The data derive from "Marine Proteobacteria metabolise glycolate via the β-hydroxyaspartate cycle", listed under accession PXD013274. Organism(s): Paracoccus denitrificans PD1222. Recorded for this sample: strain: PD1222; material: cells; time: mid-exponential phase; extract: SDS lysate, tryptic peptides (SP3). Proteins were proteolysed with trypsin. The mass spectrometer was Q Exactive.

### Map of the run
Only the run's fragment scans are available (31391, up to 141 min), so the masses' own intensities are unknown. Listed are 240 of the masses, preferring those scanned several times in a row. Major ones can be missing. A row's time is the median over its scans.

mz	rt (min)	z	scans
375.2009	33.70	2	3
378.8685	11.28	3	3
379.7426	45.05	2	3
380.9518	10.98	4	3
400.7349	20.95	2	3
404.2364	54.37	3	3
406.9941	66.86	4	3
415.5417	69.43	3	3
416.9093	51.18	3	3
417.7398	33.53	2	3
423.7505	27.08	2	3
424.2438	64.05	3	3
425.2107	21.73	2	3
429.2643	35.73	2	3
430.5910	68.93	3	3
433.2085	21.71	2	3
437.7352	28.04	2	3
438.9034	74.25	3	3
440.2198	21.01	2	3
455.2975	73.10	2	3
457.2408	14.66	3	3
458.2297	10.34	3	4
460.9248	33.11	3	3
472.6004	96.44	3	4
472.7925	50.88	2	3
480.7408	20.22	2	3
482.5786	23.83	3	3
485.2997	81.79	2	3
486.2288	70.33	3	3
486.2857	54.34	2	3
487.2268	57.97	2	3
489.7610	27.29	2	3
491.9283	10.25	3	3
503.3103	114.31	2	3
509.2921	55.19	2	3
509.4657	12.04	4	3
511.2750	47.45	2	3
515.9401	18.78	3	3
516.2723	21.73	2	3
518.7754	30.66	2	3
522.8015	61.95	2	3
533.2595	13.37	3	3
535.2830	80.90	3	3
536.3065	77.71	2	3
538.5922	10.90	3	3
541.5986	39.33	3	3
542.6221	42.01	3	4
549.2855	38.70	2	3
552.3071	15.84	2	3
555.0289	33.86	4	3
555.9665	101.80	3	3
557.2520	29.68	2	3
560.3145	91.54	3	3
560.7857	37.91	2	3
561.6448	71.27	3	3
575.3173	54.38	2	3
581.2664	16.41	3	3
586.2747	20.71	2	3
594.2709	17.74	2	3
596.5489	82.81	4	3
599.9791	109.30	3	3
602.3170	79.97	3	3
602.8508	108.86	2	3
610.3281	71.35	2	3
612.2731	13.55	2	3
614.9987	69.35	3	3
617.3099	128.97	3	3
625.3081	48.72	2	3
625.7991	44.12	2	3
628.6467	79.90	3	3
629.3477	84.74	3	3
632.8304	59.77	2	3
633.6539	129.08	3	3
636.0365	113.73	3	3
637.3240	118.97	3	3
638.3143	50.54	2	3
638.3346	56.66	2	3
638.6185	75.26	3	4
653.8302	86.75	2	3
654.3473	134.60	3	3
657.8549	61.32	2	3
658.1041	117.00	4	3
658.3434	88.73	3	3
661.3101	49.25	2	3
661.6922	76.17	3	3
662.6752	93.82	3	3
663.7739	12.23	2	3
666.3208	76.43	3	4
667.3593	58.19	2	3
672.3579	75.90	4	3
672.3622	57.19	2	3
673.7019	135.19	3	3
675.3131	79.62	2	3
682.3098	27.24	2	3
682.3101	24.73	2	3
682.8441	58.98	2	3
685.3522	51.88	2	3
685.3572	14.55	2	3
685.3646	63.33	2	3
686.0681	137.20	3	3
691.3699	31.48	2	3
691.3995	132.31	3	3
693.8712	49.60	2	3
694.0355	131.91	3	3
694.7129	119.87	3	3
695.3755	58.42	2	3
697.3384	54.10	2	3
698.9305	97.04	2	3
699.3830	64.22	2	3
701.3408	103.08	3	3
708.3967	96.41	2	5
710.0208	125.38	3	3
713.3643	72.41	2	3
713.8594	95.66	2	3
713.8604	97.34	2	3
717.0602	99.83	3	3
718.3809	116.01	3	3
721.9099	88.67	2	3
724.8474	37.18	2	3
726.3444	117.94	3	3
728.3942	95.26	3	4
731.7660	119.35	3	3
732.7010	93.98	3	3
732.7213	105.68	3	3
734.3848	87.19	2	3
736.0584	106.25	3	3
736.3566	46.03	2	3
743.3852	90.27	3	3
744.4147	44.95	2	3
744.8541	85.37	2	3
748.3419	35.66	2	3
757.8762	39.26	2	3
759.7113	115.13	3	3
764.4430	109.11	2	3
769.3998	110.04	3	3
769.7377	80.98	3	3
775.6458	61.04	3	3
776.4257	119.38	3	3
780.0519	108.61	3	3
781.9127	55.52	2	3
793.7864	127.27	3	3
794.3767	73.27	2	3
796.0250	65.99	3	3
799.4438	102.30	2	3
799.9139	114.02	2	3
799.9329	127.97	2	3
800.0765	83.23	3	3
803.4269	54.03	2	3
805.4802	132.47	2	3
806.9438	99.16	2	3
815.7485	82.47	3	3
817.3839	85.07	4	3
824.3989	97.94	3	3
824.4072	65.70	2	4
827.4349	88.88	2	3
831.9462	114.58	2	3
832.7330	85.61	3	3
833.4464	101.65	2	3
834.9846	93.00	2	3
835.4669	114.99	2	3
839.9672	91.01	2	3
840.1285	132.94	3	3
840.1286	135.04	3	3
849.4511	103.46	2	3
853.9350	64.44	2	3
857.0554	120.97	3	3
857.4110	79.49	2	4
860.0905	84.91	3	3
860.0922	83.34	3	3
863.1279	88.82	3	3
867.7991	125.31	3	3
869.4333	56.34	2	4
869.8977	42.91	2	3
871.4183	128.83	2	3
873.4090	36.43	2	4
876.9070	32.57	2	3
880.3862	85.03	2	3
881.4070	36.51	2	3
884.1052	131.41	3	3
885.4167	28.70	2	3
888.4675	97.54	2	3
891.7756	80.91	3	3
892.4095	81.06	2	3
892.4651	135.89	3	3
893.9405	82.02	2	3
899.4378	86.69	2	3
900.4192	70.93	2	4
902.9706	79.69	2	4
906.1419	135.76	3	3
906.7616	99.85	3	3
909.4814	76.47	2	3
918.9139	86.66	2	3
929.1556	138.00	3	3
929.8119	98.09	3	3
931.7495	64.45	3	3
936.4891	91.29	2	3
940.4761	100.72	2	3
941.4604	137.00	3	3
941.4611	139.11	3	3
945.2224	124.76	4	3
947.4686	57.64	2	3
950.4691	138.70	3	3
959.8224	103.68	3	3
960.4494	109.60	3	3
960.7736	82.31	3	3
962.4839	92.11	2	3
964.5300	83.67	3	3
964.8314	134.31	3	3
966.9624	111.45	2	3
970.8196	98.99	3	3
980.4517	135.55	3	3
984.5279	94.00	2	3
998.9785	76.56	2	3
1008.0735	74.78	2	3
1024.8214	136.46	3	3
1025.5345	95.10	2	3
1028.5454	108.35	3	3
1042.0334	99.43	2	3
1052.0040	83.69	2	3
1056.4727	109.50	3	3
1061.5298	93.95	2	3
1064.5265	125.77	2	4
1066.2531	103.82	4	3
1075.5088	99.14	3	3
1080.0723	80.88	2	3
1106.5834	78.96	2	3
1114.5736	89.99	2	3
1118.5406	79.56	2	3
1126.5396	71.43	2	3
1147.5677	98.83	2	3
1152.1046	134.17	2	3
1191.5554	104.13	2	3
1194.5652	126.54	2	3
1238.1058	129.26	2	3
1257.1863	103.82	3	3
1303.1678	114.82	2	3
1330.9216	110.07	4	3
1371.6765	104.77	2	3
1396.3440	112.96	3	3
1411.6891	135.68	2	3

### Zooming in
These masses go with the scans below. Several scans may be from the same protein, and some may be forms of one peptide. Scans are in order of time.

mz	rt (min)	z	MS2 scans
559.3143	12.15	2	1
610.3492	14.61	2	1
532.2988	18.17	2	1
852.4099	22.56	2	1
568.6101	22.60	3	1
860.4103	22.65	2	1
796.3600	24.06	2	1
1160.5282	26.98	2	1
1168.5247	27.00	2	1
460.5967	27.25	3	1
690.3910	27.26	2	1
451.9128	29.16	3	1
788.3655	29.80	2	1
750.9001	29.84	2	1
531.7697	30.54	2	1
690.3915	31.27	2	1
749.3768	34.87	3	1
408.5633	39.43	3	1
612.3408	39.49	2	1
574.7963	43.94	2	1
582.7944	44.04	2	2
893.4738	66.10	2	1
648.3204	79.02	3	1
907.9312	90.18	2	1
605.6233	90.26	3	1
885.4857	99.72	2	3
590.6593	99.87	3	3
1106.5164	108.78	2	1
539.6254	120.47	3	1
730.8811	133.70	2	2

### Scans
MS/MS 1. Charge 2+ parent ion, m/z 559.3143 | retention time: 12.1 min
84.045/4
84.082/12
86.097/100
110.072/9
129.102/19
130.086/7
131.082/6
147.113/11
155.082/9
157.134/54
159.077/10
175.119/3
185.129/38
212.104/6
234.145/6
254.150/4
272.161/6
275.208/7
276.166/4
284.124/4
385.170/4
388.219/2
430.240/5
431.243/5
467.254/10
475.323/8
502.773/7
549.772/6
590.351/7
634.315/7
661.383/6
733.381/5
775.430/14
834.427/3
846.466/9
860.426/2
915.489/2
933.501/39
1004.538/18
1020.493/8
Ranking:
1) IASANADSIKK	fairly confident
2) IASANGESIKK	doubtful
Peak annotations for the first candidate: imm. K-NH3 84.082 | imm. L/I 86.097 | y1-H2O 129.102 | y1-NH3 130.086 | internal AS-CO 131.082 | y1 147.113 | a2 157.134 | internal AS 159.077 | b2 185.129 | b3-H2O 254.150 | b3 272.161 | y2 275.208 | y7²⁺ 388.219 | y9²⁺ 467.254 | y4 475.323 | y10²⁺ 502.773 | y5 590.351 | y6 661.383 | y7 775.430 | y8 846.466 | y9-H2O 915.489 | y9 933.501 | y10 1004.538

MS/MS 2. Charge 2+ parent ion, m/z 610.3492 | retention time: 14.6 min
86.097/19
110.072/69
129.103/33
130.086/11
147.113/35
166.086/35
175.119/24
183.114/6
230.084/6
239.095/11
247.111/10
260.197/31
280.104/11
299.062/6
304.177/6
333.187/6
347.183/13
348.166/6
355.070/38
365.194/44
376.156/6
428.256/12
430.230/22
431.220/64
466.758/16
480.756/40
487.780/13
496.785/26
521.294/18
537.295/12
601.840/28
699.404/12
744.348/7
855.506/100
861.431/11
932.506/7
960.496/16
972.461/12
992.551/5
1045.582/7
Ranking:
1) RLNHPNEVLK	fairly confident
Peak annotations: imm. L/I 86.097 | imm. H 110.072 | y1-H2O 129.103 | y1-NH3 130.086 | y1 147.113 | y2 260.197 | internal LNH 365.194 | b7²⁺ 431.220 | b8²⁺ 480.756 | b4 521.294 | b9²⁺ 537.295 | p-NH3²⁺ 601.840 | y6 699.404 | b7 861.431 | a8 932.506 | b8 960.496 | y9-H2O 1045.582
Apparently also in the isolation window: VM(ox)EVANEPGEK, 2+, precursor 609.79. Ions: b2 247.111 | b3 376.156 | y4 430.230 | y7 744.348 | y9 972.461

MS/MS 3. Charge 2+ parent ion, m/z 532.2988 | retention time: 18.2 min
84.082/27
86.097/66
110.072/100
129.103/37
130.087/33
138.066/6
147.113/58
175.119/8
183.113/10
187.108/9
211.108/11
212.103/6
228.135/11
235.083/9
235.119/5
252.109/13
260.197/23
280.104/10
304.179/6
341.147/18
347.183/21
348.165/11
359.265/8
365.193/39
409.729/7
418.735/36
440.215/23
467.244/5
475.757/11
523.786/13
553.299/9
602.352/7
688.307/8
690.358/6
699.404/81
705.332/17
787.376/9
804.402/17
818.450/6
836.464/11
Compared with scan 2, the neutral mass is about 156.10 Da lighter. The peaks in common include scan 2's y1, y2 and y6. Moved by the same mass: scan 2's b4 to 365.193 (b3 here), b7 to 705.332 (b6 here), b8 to 804.402 (b7 here).
Ranking:
1) LNHPNEVLK	confident
Peak annotations: imm. K-NH3 84.082 | imm. L/I 86.097 | imm. H 110.072 | y1-H2O 129.103 | y1-NH3 130.087 | y1 147.113 | b2-NH3 211.108 | internal PN 212.103 | b2 228.135 | internal HP 235.119 | internal NH 252.109 | y2 260.197 | internal PNE 341.147 | b3-H2O 347.183 | b3-NH3 348.165 | y3 359.265 | b3 365.193 | y7-H2O²⁺ 409.729 | y7²⁺ 418.735 | internal PNEV 440.215 | y8-NH3²⁺ 467.244 | y8²⁺ 475.757 | p-NH3²⁺ 523.786 | internal PNEVL 553.299 | y5 602.352 | b6-NH3 688.307 | y6 699.404 | b6 705.332 | b7-NH3 787.376 | b7 804.402 | y7-H2O 818.450 | y7 836.464

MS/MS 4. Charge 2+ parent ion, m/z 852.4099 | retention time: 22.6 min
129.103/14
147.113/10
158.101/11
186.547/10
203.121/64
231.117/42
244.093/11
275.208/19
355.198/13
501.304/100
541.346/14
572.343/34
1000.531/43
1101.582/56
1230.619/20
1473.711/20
Ranking:
1) MVDQETGEEIAPEKK	confident
Peak annotations: y1-H2O 129.103 | y1 147.113 | a2 203.121 | b2 231.117 | internal DQ 244.093 | y2 275.208 | internal PEK 355.198 | y4 501.304 | y5 572.343 | y9 1000.531 | y10 1101.582 | y11 1230.619 | y13 1473.711

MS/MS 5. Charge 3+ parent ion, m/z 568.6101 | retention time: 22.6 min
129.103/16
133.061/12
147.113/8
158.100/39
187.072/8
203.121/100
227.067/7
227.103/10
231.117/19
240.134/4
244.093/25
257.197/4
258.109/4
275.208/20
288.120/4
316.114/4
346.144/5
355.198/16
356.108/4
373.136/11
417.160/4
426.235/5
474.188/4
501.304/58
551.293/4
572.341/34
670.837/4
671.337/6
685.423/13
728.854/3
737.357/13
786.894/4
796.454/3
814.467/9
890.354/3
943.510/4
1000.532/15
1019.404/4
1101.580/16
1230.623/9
The same neutral mass as scan 4, at another charge and at about the same time. Recurring here: that scan's b2, y1, y2, y4, y5, y9, y10 and y11.
Ranking:
1) MVDQETGEEIAPEKK	confident
Peak annotations: y1-H2O 129.103 | y1 147.113 | internal GE 187.072 | a2 203.121 | internal PE 227.103 | b2 231.117 | internal DQ 244.093 | y2-H2O 257.197 | internal QE 258.109 | y2 275.208 | internal ETG 288.120 | internal GEE 316.114 | b3 346.144 | internal PEK 355.198 | internal DQE 373.136 | internal ETGE 417.160 | internal APEK 426.235 | y4 501.304 | y10²⁺ 551.293 | y5 572.341 | y12-H2O²⁺ 670.837 | y12-NH3²⁺ 671.337 | y6 685.423 | y13²⁺ 737.357 | y14²⁺ 786.894 | y7-H2O 796.454 | y7 814.467 | b8 890.354 | y8 943.510 | y9 1000.532 | b9 1019.404 | y10 1101.580 | y11 1230.623

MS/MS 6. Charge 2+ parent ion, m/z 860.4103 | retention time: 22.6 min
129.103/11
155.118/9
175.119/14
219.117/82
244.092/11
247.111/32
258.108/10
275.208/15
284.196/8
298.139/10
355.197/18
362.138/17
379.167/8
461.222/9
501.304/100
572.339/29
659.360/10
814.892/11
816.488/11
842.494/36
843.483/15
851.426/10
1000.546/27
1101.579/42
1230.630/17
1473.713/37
Compared with scan 5, the neutral mass is about 16.00 Da heavier. Shared peaks include that scan's y2, y4, y5, y10 and y11. Moved by the same mass: scan 5's b2 to 247.111, b3 to 362.138.
Ranking:
1) M(ox)VDQETGEEIAPEKK	confident
Peak annotations: y1-H2O 129.103 | a2 219.117 | internal DQ 244.092 | b2 247.111 | internal QE 258.108 | y2 275.208 | b3-CH4SO 298.139 | internal PEK 355.197 | b3 362.138 | y4 501.304 | y5 572.339 | y10 1101.579 | y11 1230.630 | y13 1473.713

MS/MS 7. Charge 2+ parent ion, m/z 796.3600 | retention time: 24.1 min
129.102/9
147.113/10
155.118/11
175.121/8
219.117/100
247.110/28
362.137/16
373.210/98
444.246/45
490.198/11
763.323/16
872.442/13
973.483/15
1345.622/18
Relative to scan 6, the neutral mass is about 128.10 Da lighter. Shared peaks include scan 6's b2 and b3. Shifted by that mass: that scan's y2 to 147.113 (y1 here), y4 to 373.210 (y3 here), y5 to 444.246 (y4 here), y10 to 973.483 (y9 here), y13 to 1345.622 (y12 here).
Ranking:
1) M(ox)VDQETGEEIAPEK	confident
Peak annotations: y1-H2O 129.102 | y1 147.113 | a2 219.117 | b2 247.110 | b3 362.137 | y3 373.210 | y4 444.246 | b4 490.198 | y8 872.442 | y9 973.483 | y12 1345.622

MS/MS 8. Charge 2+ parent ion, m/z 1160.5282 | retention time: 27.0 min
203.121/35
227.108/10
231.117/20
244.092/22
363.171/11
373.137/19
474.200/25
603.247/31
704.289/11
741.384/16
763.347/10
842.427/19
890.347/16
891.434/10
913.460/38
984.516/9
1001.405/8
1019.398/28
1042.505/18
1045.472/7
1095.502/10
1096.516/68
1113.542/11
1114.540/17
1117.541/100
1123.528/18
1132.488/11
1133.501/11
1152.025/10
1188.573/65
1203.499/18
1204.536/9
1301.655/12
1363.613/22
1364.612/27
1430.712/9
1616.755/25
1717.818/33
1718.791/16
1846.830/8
Relative to scan 5, this peptide measures about 616.23 Da heavier. The peaks in common include scan 5's b2, b8 and b9. Moved by the same mass: that scan's y1 to 763.347 (y7 here), y2 to 891.434 (y8 here), y4 to 1117.541 (y10 here), y5 to 1188.573 (y11 here), y6 to 1301.655 (y12 here).
Ranking:
1) MVDQETGEEIAPEKKEETAEG	confident
Peak annotations: a2 203.121 | b2 231.117 | internal DQ 244.092 | internal DQE 373.137 | b4 474.200 | b5 603.247 | b6 704.289 | y7 763.347 | b8 890.347 | y8 891.434 | b9-H2O 1001.405 | b9 1019.398 | y19²⁺ 1045.472 | y10 1117.541 | b10 1132.488 | b10 13C 1133.501 | p-NH3²⁺ 1152.025 | y11 1188.573 | b11 1203.499 | y12 1301.655 | y13 1430.712 | y15 1616.755 | y16 1717.818 | y17 1846.830

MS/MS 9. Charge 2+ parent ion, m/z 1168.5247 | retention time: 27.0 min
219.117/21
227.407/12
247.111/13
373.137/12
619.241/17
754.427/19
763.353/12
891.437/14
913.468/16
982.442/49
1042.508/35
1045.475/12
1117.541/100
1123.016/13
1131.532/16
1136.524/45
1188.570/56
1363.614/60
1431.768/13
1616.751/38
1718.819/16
Compared with scan 8, the neutral mass is about 15.99 Da heavier. Shared peaks include scan 8's y7, y8, y10, y11, y15 and y19²⁺. Shifted by that mass: that scan's b2 to 247.111, b5 to 619.241.
Ranking:
1) M(ox)VDQETGEEIAPEKKEETAEG	fairly confident
Peak annotations: a2 219.117 | b2 247.111 | internal DQE 373.137 | b5 619.241 | y7 763.353 | y8 891.437 | y19²⁺ 1045.475 | y10 1117.541 | p-CH4SO²⁺ 1136.524 | y11 1188.570 | y15 1616.751

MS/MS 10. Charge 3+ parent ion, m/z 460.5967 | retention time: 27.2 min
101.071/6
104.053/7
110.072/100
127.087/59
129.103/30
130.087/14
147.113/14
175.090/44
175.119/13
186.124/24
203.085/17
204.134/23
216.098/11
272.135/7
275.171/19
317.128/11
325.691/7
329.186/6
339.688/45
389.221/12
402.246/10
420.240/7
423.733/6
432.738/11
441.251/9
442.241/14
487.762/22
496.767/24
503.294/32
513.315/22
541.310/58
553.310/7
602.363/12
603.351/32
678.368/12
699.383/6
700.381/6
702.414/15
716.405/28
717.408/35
Ranking:
1) RDGLVHVSQIAGK	confident
Peak annotations: imm. Q 101.071 | imm. H 110.072 | y1-H2O 129.103 | y1-NH3 130.087 | y1 147.113 | y2-H2O 186.124 | y2 204.134 | internal SQ 216.098 | b2 272.135 | y3 275.171 | b6²⁺ 339.688 | b7²⁺ 389.221 | y8²⁺ 420.240 | b8-H2O²⁺ 423.733 | b8²⁺ 432.738 | b4 442.241 | b9-H2O²⁺ 487.762 | b9²⁺ 496.767 | a5 513.315 | b5 541.310 | b10²⁺ 553.310 | y6 603.351 | b6 678.368 | y7 702.414

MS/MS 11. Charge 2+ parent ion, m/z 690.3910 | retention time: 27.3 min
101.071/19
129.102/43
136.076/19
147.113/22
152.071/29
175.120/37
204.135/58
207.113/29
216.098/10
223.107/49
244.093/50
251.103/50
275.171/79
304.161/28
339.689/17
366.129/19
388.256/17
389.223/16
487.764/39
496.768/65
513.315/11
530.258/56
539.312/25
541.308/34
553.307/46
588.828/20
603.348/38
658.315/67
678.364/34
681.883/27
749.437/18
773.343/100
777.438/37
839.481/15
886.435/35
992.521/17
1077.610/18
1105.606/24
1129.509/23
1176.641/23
Same neutral mass as scan 10, at another charge and at about the same time. The peaks in common include scan 10's b6²⁺, b7²⁺, b9²⁺, b10²⁺, y1, y2, y3 and y6.
Ranking:
1) RDGLVHVSQIAGK	confident
Peak annotations: imm. Q 101.071 | y1-H2O 129.102 | y1 147.113 | y2 204.135 | internal SQ 216.098 | y3 275.171 | b6²⁺ 339.689 | y4 388.256 | b7²⁺ 389.223 | b9-H2O²⁺ 487.764 | b9²⁺ 496.768 | a5 513.315 | b5 541.308 | b10²⁺ 553.307 | b11²⁺ 588.828 | y6 603.348 | b6 678.364 | p-NH3²⁺ 681.883 | b7 777.438 | y8 839.481 | b9 992.521 | b10 1105.606 | b11 1176.641

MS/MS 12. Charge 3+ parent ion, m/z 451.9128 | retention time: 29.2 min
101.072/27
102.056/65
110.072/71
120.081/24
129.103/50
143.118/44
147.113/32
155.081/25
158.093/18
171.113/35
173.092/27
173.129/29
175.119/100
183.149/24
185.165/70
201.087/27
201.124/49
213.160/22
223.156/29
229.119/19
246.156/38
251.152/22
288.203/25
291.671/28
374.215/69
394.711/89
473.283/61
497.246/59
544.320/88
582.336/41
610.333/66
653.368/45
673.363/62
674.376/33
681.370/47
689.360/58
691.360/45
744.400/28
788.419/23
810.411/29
Ranking:
1) GRPEGLAEAVQAR	confident
Peak annotations: imm. Q 101.072 | imm. E 102.056 | y1-NH3 158.093 | y1 175.119 | y2 246.156 | y3 374.215 | y4 473.283 | b5 497.246 | y5 544.320 | a6 582.336 | b6 610.333 | y6 673.363 | b7 681.370 | y7 744.400 | b8 810.411

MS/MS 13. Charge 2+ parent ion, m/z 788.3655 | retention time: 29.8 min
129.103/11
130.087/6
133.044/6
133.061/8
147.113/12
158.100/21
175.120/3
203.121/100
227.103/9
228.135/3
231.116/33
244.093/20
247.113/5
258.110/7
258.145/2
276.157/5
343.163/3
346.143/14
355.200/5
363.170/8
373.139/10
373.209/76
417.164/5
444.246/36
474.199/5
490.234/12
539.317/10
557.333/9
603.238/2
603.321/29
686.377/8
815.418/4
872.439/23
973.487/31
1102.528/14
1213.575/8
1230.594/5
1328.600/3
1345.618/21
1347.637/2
Against scan 7, the neutral mass is about 15.99 Da lighter. Shared peaks include that scan's y1, y3, y4, y8, y9 and y12. Shifted by that mass: scan 7's b2 to 231.116, b3 to 346.143, b4 to 474.199.
Ranking:
1) MVDQETGEEIAPEK	confident
Peak annotations: y1-H2O 129.103 | y1-NH3 130.087 | y1 147.113 | a2 203.121 | internal PE 227.103 | b2 231.116 | internal DQ 244.093 | internal QE 258.110 | y2-H2O 258.145 | y2 276.157 | internal VDQ 343.163 | b3 346.143 | y3-H2O 355.200 | internal DQE 373.139 | y3 373.209 | internal ETGE 417.164 | y4 444.246 | b4 474.199 | y5-H2O 539.317 | y5 557.333 | b5 603.238 | y6 686.377 | y7 815.418 | y8 872.439 | y9 973.487 | y10 1102.528 | y11-NH3 1213.575 | y11 1230.594 | y12-NH3 1328.600 | y12 1345.618

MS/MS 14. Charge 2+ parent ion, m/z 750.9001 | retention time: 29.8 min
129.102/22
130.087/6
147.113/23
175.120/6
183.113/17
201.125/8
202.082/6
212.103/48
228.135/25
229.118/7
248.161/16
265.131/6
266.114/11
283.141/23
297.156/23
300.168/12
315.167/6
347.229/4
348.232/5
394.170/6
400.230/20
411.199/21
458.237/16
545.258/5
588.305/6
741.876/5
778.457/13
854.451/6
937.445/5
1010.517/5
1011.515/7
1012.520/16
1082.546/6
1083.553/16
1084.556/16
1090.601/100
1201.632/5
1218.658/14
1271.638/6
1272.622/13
Ranking:
1) NPAQPQSPAPIPQR	fairly confident
Peak annotations: y1 175.120 | b2 212.103 | b3-H2O 265.131 | b3-NH3 266.114 | b3 283.141 | internal PAQ 297.156 | b4-NH3 394.170 | y3 400.230 | b4 411.199 | y7 778.457 | b11-H2O 1083.553 | b11-H2O 13C 1084.556 | y10 1090.601 | y11-NH3 1201.632 | y11 1218.658

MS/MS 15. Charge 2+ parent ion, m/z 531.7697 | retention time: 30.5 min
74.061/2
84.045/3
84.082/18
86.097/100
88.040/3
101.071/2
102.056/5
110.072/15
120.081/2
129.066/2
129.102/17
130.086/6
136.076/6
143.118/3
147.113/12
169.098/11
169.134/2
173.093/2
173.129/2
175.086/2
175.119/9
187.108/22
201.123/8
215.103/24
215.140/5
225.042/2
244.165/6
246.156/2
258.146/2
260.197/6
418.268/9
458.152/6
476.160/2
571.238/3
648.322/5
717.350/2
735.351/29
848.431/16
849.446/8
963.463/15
Ranking:
1) VDISDDGTIK	confident
Peak annotations: imm. T 74.061 | imm. K-NH3 84.082 | imm. L/I 86.097 | imm. D 88.040 | y1-H2O 129.102 | y1-NH3 130.086 | y1 147.113 | internal IS-CO 173.129 | a2 187.108 | internal IS 201.123 | b2 215.103 | internal TI 215.140 | y5-H2O²⁺ 258.146 | y2 260.197 | y4 418.268 | y6 648.322 | y7-H2O 717.350 | y7 735.351 | y8 848.431 | y9 963.463

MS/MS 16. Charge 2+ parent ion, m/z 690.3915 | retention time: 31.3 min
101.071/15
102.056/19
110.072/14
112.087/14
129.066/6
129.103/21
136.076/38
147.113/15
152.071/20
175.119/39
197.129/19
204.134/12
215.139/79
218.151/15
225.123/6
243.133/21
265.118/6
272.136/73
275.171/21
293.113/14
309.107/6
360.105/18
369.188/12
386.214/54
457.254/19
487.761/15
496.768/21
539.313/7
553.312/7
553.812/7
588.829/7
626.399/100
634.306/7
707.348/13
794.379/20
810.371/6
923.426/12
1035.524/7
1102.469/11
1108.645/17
Same neutral mass as scan 10, in a different charge state, but 4 min later. Shared peaks include that scan's b2, b9²⁺, b10²⁺, y1, y2 and y3.
Ranking:
1) RDGLVHVSQIAGK	fairly confident
Peak annotations: imm. Q 101.071 | imm. H 110.072 | imm. R-NH3 112.087 | y1-H2O 129.103 | y1 147.113 | y2 204.134 | b2 272.136 | y3 275.171 | b9-H2O²⁺ 487.761 | b9²⁺ 496.768 | b10²⁺ 553.312 | b10²⁺ 13C 553.812 | b11²⁺ 588.829 | y11 1108.645

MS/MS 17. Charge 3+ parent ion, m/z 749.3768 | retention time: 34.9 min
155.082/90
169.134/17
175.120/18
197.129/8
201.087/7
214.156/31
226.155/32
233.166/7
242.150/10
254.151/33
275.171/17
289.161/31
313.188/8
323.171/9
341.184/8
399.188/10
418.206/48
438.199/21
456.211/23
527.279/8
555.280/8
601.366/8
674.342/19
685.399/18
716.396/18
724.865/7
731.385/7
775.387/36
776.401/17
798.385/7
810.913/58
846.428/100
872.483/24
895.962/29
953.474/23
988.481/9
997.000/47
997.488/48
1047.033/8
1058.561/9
Ranking:
1) GPVSDVAATTPAQPRPPADENR	confident
Peak annotations: b2 155.082 | internal PV-CO 169.134 | y1 175.120 | internal PV 197.129 | a3 226.155 | internal VAA 242.150 | b3 254.151 | y2 289.161 | a4 313.188 | b4-H2O 323.171 | b4 341.184 | internal PVSD 399.188 | y3 418.206 | b5-H2O 438.199 | b5 456.211 | a6 527.279 | b6 555.280 | y12²⁺ 674.342 | b15²⁺ 724.865 | y14²⁺ 775.387 | b9 798.385 | y15²⁺ 810.913 | y16²⁺ 846.428 | y17²⁺ 895.962 | y18²⁺ 953.474 | y19-NH3²⁺ 988.481 | y19²⁺ 997.000

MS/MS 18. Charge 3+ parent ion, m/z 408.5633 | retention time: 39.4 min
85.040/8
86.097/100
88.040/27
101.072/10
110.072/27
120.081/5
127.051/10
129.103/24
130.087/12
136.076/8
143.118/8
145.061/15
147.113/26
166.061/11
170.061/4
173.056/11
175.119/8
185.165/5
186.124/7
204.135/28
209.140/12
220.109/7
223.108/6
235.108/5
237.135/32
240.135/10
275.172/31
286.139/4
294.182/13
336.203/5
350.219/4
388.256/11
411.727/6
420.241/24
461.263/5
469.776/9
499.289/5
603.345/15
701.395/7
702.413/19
Relative to scan 11, this peptide measures about 156.10 Da lighter. Shared peaks include scan 11's y1, y2, y3, y4 and y6.
Ranking:
1) DGLVHVSQIAGK	confident
Peak annotations: imm. L/I 86.097 | a1 88.040 | imm. Q 101.072 | imm. H 110.072 | y1-H2O 129.103 | y1-NH3 130.087 | a2 145.061 | y1 147.113 | b2 173.056 | y2-H2O 186.124 | y2 204.135 | internal VH-CO 209.140 | internal VH 237.135 | y3 275.172 | b3 286.139 | internal VHV 336.203 | internal LVH 350.219 | y4 388.256 | y8-NH3²⁺ 411.727 | y8²⁺ 420.241 | y9-NH3²⁺ 461.263 | y9²⁺ 469.776 | y5-NH3 499.289 | y6 603.345 | y7 702.413

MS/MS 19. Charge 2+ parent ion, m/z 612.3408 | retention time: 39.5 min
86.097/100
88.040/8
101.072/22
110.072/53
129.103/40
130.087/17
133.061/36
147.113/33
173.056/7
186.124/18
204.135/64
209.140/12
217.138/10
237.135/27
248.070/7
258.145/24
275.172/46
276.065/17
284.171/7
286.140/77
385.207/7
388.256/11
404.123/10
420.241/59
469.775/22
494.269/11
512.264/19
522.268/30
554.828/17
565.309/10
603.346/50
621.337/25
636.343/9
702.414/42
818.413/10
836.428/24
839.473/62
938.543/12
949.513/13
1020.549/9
The same neutral mass as scan 18, at another charge and at about the same time. The peaks in common include scan 18's y1, y2, y3, y4, y6, y7, y8²⁺ and y9²⁺.
Ranking:
1) DGLVHVSQIAGK	confident
Peak annotations: imm. L/I 86.097 | a1 88.040 | imm. Q 101.072 | imm. H 110.072 | y1-H2O 129.103 | y1-NH3 130.087 | y1 147.113 | b2 173.056 | y2-H2O 186.124 | y2 204.135 | internal VH-CO 209.140 | internal VH 237.135 | a3 258.145 | y3 275.172 | b3 286.140 | b4 385.207 | y4 388.256 | y8²⁺ 420.241 | y9²⁺ 469.775 | a5 494.269 | b5 522.268 | y11²⁺ 554.828 | y6 603.346 | b6 621.337 | y7 702.414 | b8-H2O 818.413 | b8 836.428 | y8 839.473 | y9 938.543 | b9 949.513 | b10 1020.549

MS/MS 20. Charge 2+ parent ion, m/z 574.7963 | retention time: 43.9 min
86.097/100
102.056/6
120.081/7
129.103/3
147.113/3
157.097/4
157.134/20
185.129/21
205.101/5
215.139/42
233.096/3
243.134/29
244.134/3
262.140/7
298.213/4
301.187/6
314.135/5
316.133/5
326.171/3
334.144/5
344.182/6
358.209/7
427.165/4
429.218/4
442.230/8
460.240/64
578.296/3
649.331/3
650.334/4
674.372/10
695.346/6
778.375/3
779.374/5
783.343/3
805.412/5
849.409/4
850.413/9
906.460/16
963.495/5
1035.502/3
Ranking:
1) IETMTIPTDK	confident
Peak annotations: imm. L/I 86.097 | imm. E 102.056 | y1-H2O 129.103 | y1 147.113 | internal TM-CO 205.101 | a2 215.139 | internal TM 233.096 | b2 243.134 | y2 262.140 | internal PTD 314.135 | internal TMT-H2O 316.133 | b3-H2O 326.171 | internal TMT 334.144 | b3 344.182 | y4-H2O 442.230 | y4 460.240 | y6 674.372 | y7 805.412 | y8 906.460 | y9 1035.502

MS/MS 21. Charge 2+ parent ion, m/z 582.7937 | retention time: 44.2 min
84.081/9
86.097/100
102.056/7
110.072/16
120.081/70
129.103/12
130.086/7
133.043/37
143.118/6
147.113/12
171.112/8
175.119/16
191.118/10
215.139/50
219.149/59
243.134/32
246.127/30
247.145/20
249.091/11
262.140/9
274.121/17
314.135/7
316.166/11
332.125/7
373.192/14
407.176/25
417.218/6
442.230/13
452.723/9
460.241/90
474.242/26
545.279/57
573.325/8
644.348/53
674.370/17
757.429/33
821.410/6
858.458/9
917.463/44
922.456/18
Relative to scan 20, the neutral mass is about 15.99 Da heavier. Recurring here: scan 20's b2, y1, y2, y4 and y6. Moved by the same mass: that scan's y7 to 821.410, y8 to 922.456.
Ranking:
1) IETM(ox)TIPTDK	confident
Peak annotations: imm. K-NH3 84.081 | imm. L/I 86.097 | imm. E 102.056 | y1-H2O 129.103 | y1-NH3 130.086 | y1 147.113 | a2 215.139 | b2 243.134 | y2 262.140 | internal PTD 314.135 | y4-H2O 442.230 | y8-H2O²⁺ 452.723 | y4 460.241 | y5 573.325 | y6 674.370 | y7 821.410 | y8-CH4SO 858.458 | y8 922.456
Apparently also in the isolation window: FVC(cam)LVAGNQR, 2+, precursor 582.30. Ions: y1 175.119 | b2 247.145 | b3 407.176 | y3 417.218 | y4 474.242 | y5 545.279 | y6 644.348 | y7 757.429 | y8 917.463

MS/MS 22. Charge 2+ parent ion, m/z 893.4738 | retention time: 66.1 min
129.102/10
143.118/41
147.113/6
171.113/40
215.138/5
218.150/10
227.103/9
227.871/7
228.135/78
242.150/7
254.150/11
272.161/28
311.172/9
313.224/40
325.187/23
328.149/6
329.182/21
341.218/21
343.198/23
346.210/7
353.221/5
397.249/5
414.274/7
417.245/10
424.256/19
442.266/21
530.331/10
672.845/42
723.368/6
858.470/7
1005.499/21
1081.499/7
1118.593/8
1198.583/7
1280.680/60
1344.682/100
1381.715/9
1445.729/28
Ranking:
1) VAGITPEIM(ox)EQALAQAK	confident
Peak annotations: y1-H2O 129.102 | a2 143.118 | y1 147.113 | b2 171.113 | internal IT 215.138 | y2 218.150 | internal PE 227.103 | b3 228.135 | internal AGI 242.150 | internal GIT-H2O 254.150 | internal GIT 272.161 | a4 313.224 | internal TPE 328.149 | y3-NH3 329.182 | b4 341.218 | internal AGIT 343.198 | y3 346.210 | a5 414.274 | y4 417.245 | b5-H2O 424.256 | b5 442.266 | y5 530.331 | y12²⁺ 672.845 | y13²⁺ 723.368 | y8 858.470 | y9 1005.499 | y10 1118.593 | y12-CH4SO 1280.680 | y12 1344.682 | y13 1445.729

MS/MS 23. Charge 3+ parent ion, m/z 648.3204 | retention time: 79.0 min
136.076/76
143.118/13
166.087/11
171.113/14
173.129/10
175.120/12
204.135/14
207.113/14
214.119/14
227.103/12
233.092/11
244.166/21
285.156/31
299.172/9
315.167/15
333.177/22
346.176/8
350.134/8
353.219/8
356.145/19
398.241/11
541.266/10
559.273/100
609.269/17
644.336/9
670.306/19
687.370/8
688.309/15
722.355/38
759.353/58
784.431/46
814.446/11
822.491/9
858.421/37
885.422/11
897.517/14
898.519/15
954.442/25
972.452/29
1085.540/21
Ranking:
1) KAYDMIYSIVAEPEEGK	confident
Peak annotations: imm. Y 136.076 | internal VA-CO 143.118 | internal VA 171.113 | y2 204.135 | internal EP 227.103 | y3-H2O 315.167 | y3 333.177 | b3-NH3 346.176 | internal AYD 350.134 | internal EPE 356.145 | y5-H2O 541.266 | y5 559.273 | b5 609.269 | y6-H2O 670.306 | y6 688.309 | b6 722.355 | y7 759.353 | y8 858.421 | b7 885.422 | b8-H2O 954.442 | b8 972.452 | b9 1085.540
Apparently also in the isolation window: VNAILPGLVAGDR, 2+, precursor 647.88. Ions: y1 175.120 | b2 214.119 | b3 285.156 | b4 398.241 | y8 784.431 | y9 897.517

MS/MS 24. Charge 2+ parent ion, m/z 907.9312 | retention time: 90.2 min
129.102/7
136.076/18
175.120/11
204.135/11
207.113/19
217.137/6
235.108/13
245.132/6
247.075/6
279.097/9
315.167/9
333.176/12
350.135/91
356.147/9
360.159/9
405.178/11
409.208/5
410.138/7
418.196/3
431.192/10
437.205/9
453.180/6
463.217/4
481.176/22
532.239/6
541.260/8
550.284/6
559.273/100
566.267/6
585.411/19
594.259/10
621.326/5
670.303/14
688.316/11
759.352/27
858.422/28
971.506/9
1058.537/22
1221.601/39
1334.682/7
Against scan 23, this peptide measures about 128.09 Da lighter. Shared peaks include scan 23's y2, y3, y5, y6, y7 and y8. Shifted by that mass: scan 23's b5 to 481.176 (b4 here), b6 to 594.259 (b5 here).
Ranking:
1) AYDMIYSIVAEPEEGK	confident
Peak annotations: y1-H2O 129.102 | imm. Y 136.076 | y2 204.135 | a2 207.113 | internal MI-CO 217.137 | b2 235.108 | internal MI 245.132 | internal DM 247.075 | internal YD 279.097 | y3-H2O 315.167 | y3 333.176 | b3 350.135 | internal EPE 356.147 | internal DMI 360.159 | internal YDM 410.138 | a4 453.180 | b4 481.176 | y5-H2O 541.260 | y5 559.273 | a5 566.267 | b5 594.259 | y6-H2O 670.303 | y6 688.316 | y7 759.352 | y8 858.422 | y9 971.506 | y10 1058.537 | y11 1221.601 | y12 1334.682

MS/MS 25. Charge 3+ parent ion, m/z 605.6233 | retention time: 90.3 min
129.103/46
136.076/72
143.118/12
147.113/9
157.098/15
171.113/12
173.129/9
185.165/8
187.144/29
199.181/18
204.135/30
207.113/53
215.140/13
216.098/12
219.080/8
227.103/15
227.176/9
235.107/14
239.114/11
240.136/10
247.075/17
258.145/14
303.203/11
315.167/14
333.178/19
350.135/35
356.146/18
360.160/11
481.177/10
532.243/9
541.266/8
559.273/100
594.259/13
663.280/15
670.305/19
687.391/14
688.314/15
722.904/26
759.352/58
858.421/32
Same neutral mass as scan 24, at another charge and at about the same time. Shared peaks include scan 24's b4, b5, y2, y3, y5, y6, y7 and y8.
Ranking:
1) AYDMIYSIVAEPEEGK	confident
Peak annotations: y1-H2O 129.103 | imm. Y 136.076 | internal VA-CO 143.118 | y1 147.113 | internal VA 171.113 | y2 204.135 | a2 207.113 | internal DM-CO 219.080 | internal EP 227.103 | b2 235.107 | internal DM 247.075 | y3-H2O 315.167 | y3 333.178 | b3 350.135 | internal EPE 356.146 | internal DMI 360.160 | b4 481.177 | y5-H2O 541.266 | y5 559.273 | b5 594.259 | y6-H2O 670.305 | y6 688.314 | y7 759.352 | y8 858.421

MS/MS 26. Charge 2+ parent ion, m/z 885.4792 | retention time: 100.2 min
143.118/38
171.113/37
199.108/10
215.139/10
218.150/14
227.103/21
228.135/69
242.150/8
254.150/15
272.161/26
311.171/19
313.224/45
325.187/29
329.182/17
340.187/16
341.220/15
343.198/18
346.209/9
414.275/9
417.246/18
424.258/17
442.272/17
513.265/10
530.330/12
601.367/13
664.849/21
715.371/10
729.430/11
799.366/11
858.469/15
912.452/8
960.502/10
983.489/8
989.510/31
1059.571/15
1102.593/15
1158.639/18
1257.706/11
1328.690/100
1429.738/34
Compared with scan 22, this peptide measures about 15.99 Da lighter. The peaks in common include that scan's b2, b3, b4, y2, y3, y4, y5 and y8. Shifted by that mass, divided by the ion's charge: scan 22's y9 to 989.510, y10 to 1102.593, y12 to 1328.690, y12²⁺ to 664.849, y13 to 1429.738.
Ranking:
1) VAGITPEIMEQALAQAK	confident
Peak annotations: a2 143.118 | b2 171.113 | internal TP 199.108 | internal IT 215.139 | y2 218.150 | internal PE 227.103 | b3 228.135 | internal AGI 242.150 | internal GIT-H2O 254.150 | internal GIT 272.161 | a4 313.224 | y3-NH3 329.182 | internal PEI 340.187 | b4 341.220 | internal AGIT 343.198 | y3 346.209 | y4 417.246 | b5-H2O 424.258 | y5 530.330 | y6 601.367 | y12²⁺ 664.849 | y13²⁺ 715.371 | y7 729.430 | y8 858.469 | y9 989.510 | y10 1102.593 | y12 1328.690 | y13 1429.738
Apparently also in the isolation window: AAAGELVVVDSLNIAEAK, 2+, precursor 885.48. Ions: b6 513.265 | y9 960.502 | y10 1059.571 | y11 1158.639 | y12 1257.706

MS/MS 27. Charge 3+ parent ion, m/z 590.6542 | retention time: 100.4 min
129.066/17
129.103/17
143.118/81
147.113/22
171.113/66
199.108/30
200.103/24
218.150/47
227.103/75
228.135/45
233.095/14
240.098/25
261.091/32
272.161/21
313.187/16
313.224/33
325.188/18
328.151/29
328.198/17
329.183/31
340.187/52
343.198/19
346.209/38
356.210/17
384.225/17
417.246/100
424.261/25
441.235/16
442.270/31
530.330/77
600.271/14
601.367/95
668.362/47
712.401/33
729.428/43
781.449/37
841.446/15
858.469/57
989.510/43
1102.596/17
The same neutral mass as scan 26, in a different charge state and at about the same time. Recurring here: scan 26's y3, y4, y5, y6, y7, y8, y9 and y10.
Ranking:
1) VAGITPEIMEQALAQAK	confident
Peak annotations: internal AG 129.066 | y1-H2O 129.103 | a2 143.118 | y1 147.113 | b2 171.113 | internal TP 199.108 | internal QA 200.103 | y2 218.150 | internal PE 227.103 | b3 228.135 | internal ME-CO 233.095 | internal ME 261.091 | internal GIT 272.161 | internal QAL 313.187 | internal TPE 328.151 | y3-H2O 328.198 | y3-NH3 329.183 | internal PEI 340.187 | internal AGIT 343.198 | y3 346.209 | internal QALA 384.225 | y4 417.246 | b5-H2O 424.261 | internal ITPE 441.235 | b5 442.270 | y5 530.330 | internal PEIME 600.271 | y6 601.367 | b7 668.362 | y7-NH3 712.401 | y7 729.428 | b8 781.449 | y8-NH3 841.446 | y8 858.469 | y9 989.510 | y10 1102.596

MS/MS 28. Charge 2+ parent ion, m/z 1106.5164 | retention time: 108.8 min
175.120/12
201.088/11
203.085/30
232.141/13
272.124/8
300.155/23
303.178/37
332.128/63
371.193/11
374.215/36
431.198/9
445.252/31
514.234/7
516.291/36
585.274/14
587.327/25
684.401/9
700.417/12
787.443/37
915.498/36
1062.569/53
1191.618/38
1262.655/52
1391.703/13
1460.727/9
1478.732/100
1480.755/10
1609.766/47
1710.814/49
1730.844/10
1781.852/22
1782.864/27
Ranking:
1) MAEVATMSEAEFQSLAAAAAGR	fairly confident
Peak annotations: y1 175.120 | internal AE 201.088 | b2 203.085 | y2 232.141 | internal AEV 300.155 | y3 303.178 | b3 332.128 | internal AEVA 371.193 | y4 374.215 | b4 431.198 | y5 445.252 | y6 516.291 | b6-H2O 585.274 | y7 587.327 | y8 700.417 | y9 787.443 | y10 915.498 | y11 1062.569 | y12 1191.618 | y13 1262.655 | y14 1391.703 | y15-H2O 1460.727 | y15 1478.732 | y16 1609.766 | y17 1710.814 | y18 1781.852 | y18 13C 1782.864

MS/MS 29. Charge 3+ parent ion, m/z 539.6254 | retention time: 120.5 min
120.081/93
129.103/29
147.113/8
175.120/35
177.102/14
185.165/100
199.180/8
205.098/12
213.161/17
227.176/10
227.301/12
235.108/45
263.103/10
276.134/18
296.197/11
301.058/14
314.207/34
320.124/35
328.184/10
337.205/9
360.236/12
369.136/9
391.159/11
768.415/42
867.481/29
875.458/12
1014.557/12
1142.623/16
Ranking:
1) LVDFGAFVNFFGKR	confident
Peak annotations: imm. F 120.081 | y1 175.120 | internal FG-CO 177.102 | a2 185.165 | internal FG 205.098 | b2 213.161 | internal DF-CO 235.108 | internal DF 263.103 | internal FGA 276.134 | internal DFG 320.124 | b3 328.184 | y3 360.236 | y6 768.415 | y7 867.481 | y8 1014.557 | y10 1142.623

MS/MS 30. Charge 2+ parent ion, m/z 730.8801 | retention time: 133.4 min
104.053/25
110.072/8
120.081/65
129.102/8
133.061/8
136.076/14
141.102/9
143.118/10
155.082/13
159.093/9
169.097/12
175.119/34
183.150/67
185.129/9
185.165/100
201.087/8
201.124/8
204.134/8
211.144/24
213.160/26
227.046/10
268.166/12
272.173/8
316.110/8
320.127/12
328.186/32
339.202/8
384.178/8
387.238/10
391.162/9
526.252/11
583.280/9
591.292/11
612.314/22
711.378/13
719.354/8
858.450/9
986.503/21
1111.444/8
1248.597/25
Compared with scan 29, the neutral mass is about 156.11 Da lighter. Recurring here: that scan's b2 and b3. Moved by the same mass: that scan's y3 to 204.134 (y2 here), y6 to 612.314 (y5 here), y7 to 711.378 (y6 here), y8 to 858.450 (y7 here), y10 to 986.503 (y9 here).
Ranking:
1) LVDFGAFVNFFGK	confident
Peak annotations: imm. F 120.081 | y1-H2O 129.102 | a2 185.165 | y2 204.134 | b2 213.160 | internal DFG 320.127 | b3 328.186 | internal DFGA 391.162 | y5 612.314 | y6 711.378 | y7 858.450 | y9 986.503 | y11 1248.597

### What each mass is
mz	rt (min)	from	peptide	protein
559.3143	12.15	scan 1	IASANADSIKK	pnp
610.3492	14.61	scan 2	RLNHPNEVLK	pnp
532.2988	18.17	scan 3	LNHPNEVLK	pnp
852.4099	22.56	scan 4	MVDQETGEEIAPEKK	pnp
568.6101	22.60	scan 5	MVDQETGEEIAPEKK	pnp
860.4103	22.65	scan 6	M(ox)VDQETGEEIAPEKK	pnp
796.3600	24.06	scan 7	M(ox)VDQETGEEIAPEK	pnp
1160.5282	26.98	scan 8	MVDQETGEEIAPEKKEETAEG	pnp
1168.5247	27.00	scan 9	M(ox)VDQETGEEIAPEKKEETAEG	pnp
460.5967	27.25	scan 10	RDGLVHVSQIAGK	pnp
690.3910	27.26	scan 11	RDGLVHVSQIAGK	pnp
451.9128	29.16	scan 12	GRPEGLAEAVQAR	Cell division and transport-associated protein TolA (A1AZV3)
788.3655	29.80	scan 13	MVDQETGEEIAPEK	pnp
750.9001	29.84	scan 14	NPAQPQSPAPIPQR	Cell division and transport-associated protein TolA (A1AZV3)
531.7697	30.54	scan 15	VDISDDGTIK	pnp
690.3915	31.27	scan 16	RDGLVHVSQIAGK	pnp
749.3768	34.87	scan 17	GPVSDVAATTPAQPRPPADENR	Cell division and transport-associated protein TolA (A1AZV3)
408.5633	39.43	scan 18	DGLVHVSQIAGK	pnp
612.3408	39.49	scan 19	DGLVHVSQIAGK	pnp
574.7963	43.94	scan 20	IETMTIPTDK	pnp
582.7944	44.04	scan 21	IETM(ox)TIPTDK	pnp
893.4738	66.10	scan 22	VAGITPEIM(ox)EQALAQAK	pnp
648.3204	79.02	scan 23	KAYDMIYSIVAEPEEGK	pnp
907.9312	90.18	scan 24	AYDMIYSIVAEPEEGK	pnp
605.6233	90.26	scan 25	AYDMIYSIVAEPEEGK	pnp
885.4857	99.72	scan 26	VAGITPEIMEQALAQAK	pnp
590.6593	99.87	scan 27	VAGITPEIMEQALAQAK	pnp
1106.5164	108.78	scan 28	MAEVATMSEAEFQSLAAAAAGR	Cell division and transport-associated protein TolA (A1AZV3)
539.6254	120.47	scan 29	LVDFGAFVNFFGKR	pnp
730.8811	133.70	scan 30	LVDFGAFVNFFGK	pnp

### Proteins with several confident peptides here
- Scans 1, 2, 3, 4, 5, 6, 7, 8, 9, 10, 11, 13, 15, 16, 18, 19, 20, 21, 22, 23, 24, 25, 26, 27, 29 and 30: 15 peptides of Polyribonucleotide nucleotidyltransferase (pnp, A1B5P9). These scans cover residues 515-531, 559-568, 591-627, 636-671 and 695-715 of its 715 residues.
- Scans 12, 14, 17 and 28: 4 peptides of Cell division and transport-associated protein TolA (Pden_0685, A1AZV3). These scans cover residues 40-83, 158-171 and 184-196 of its 514 residues.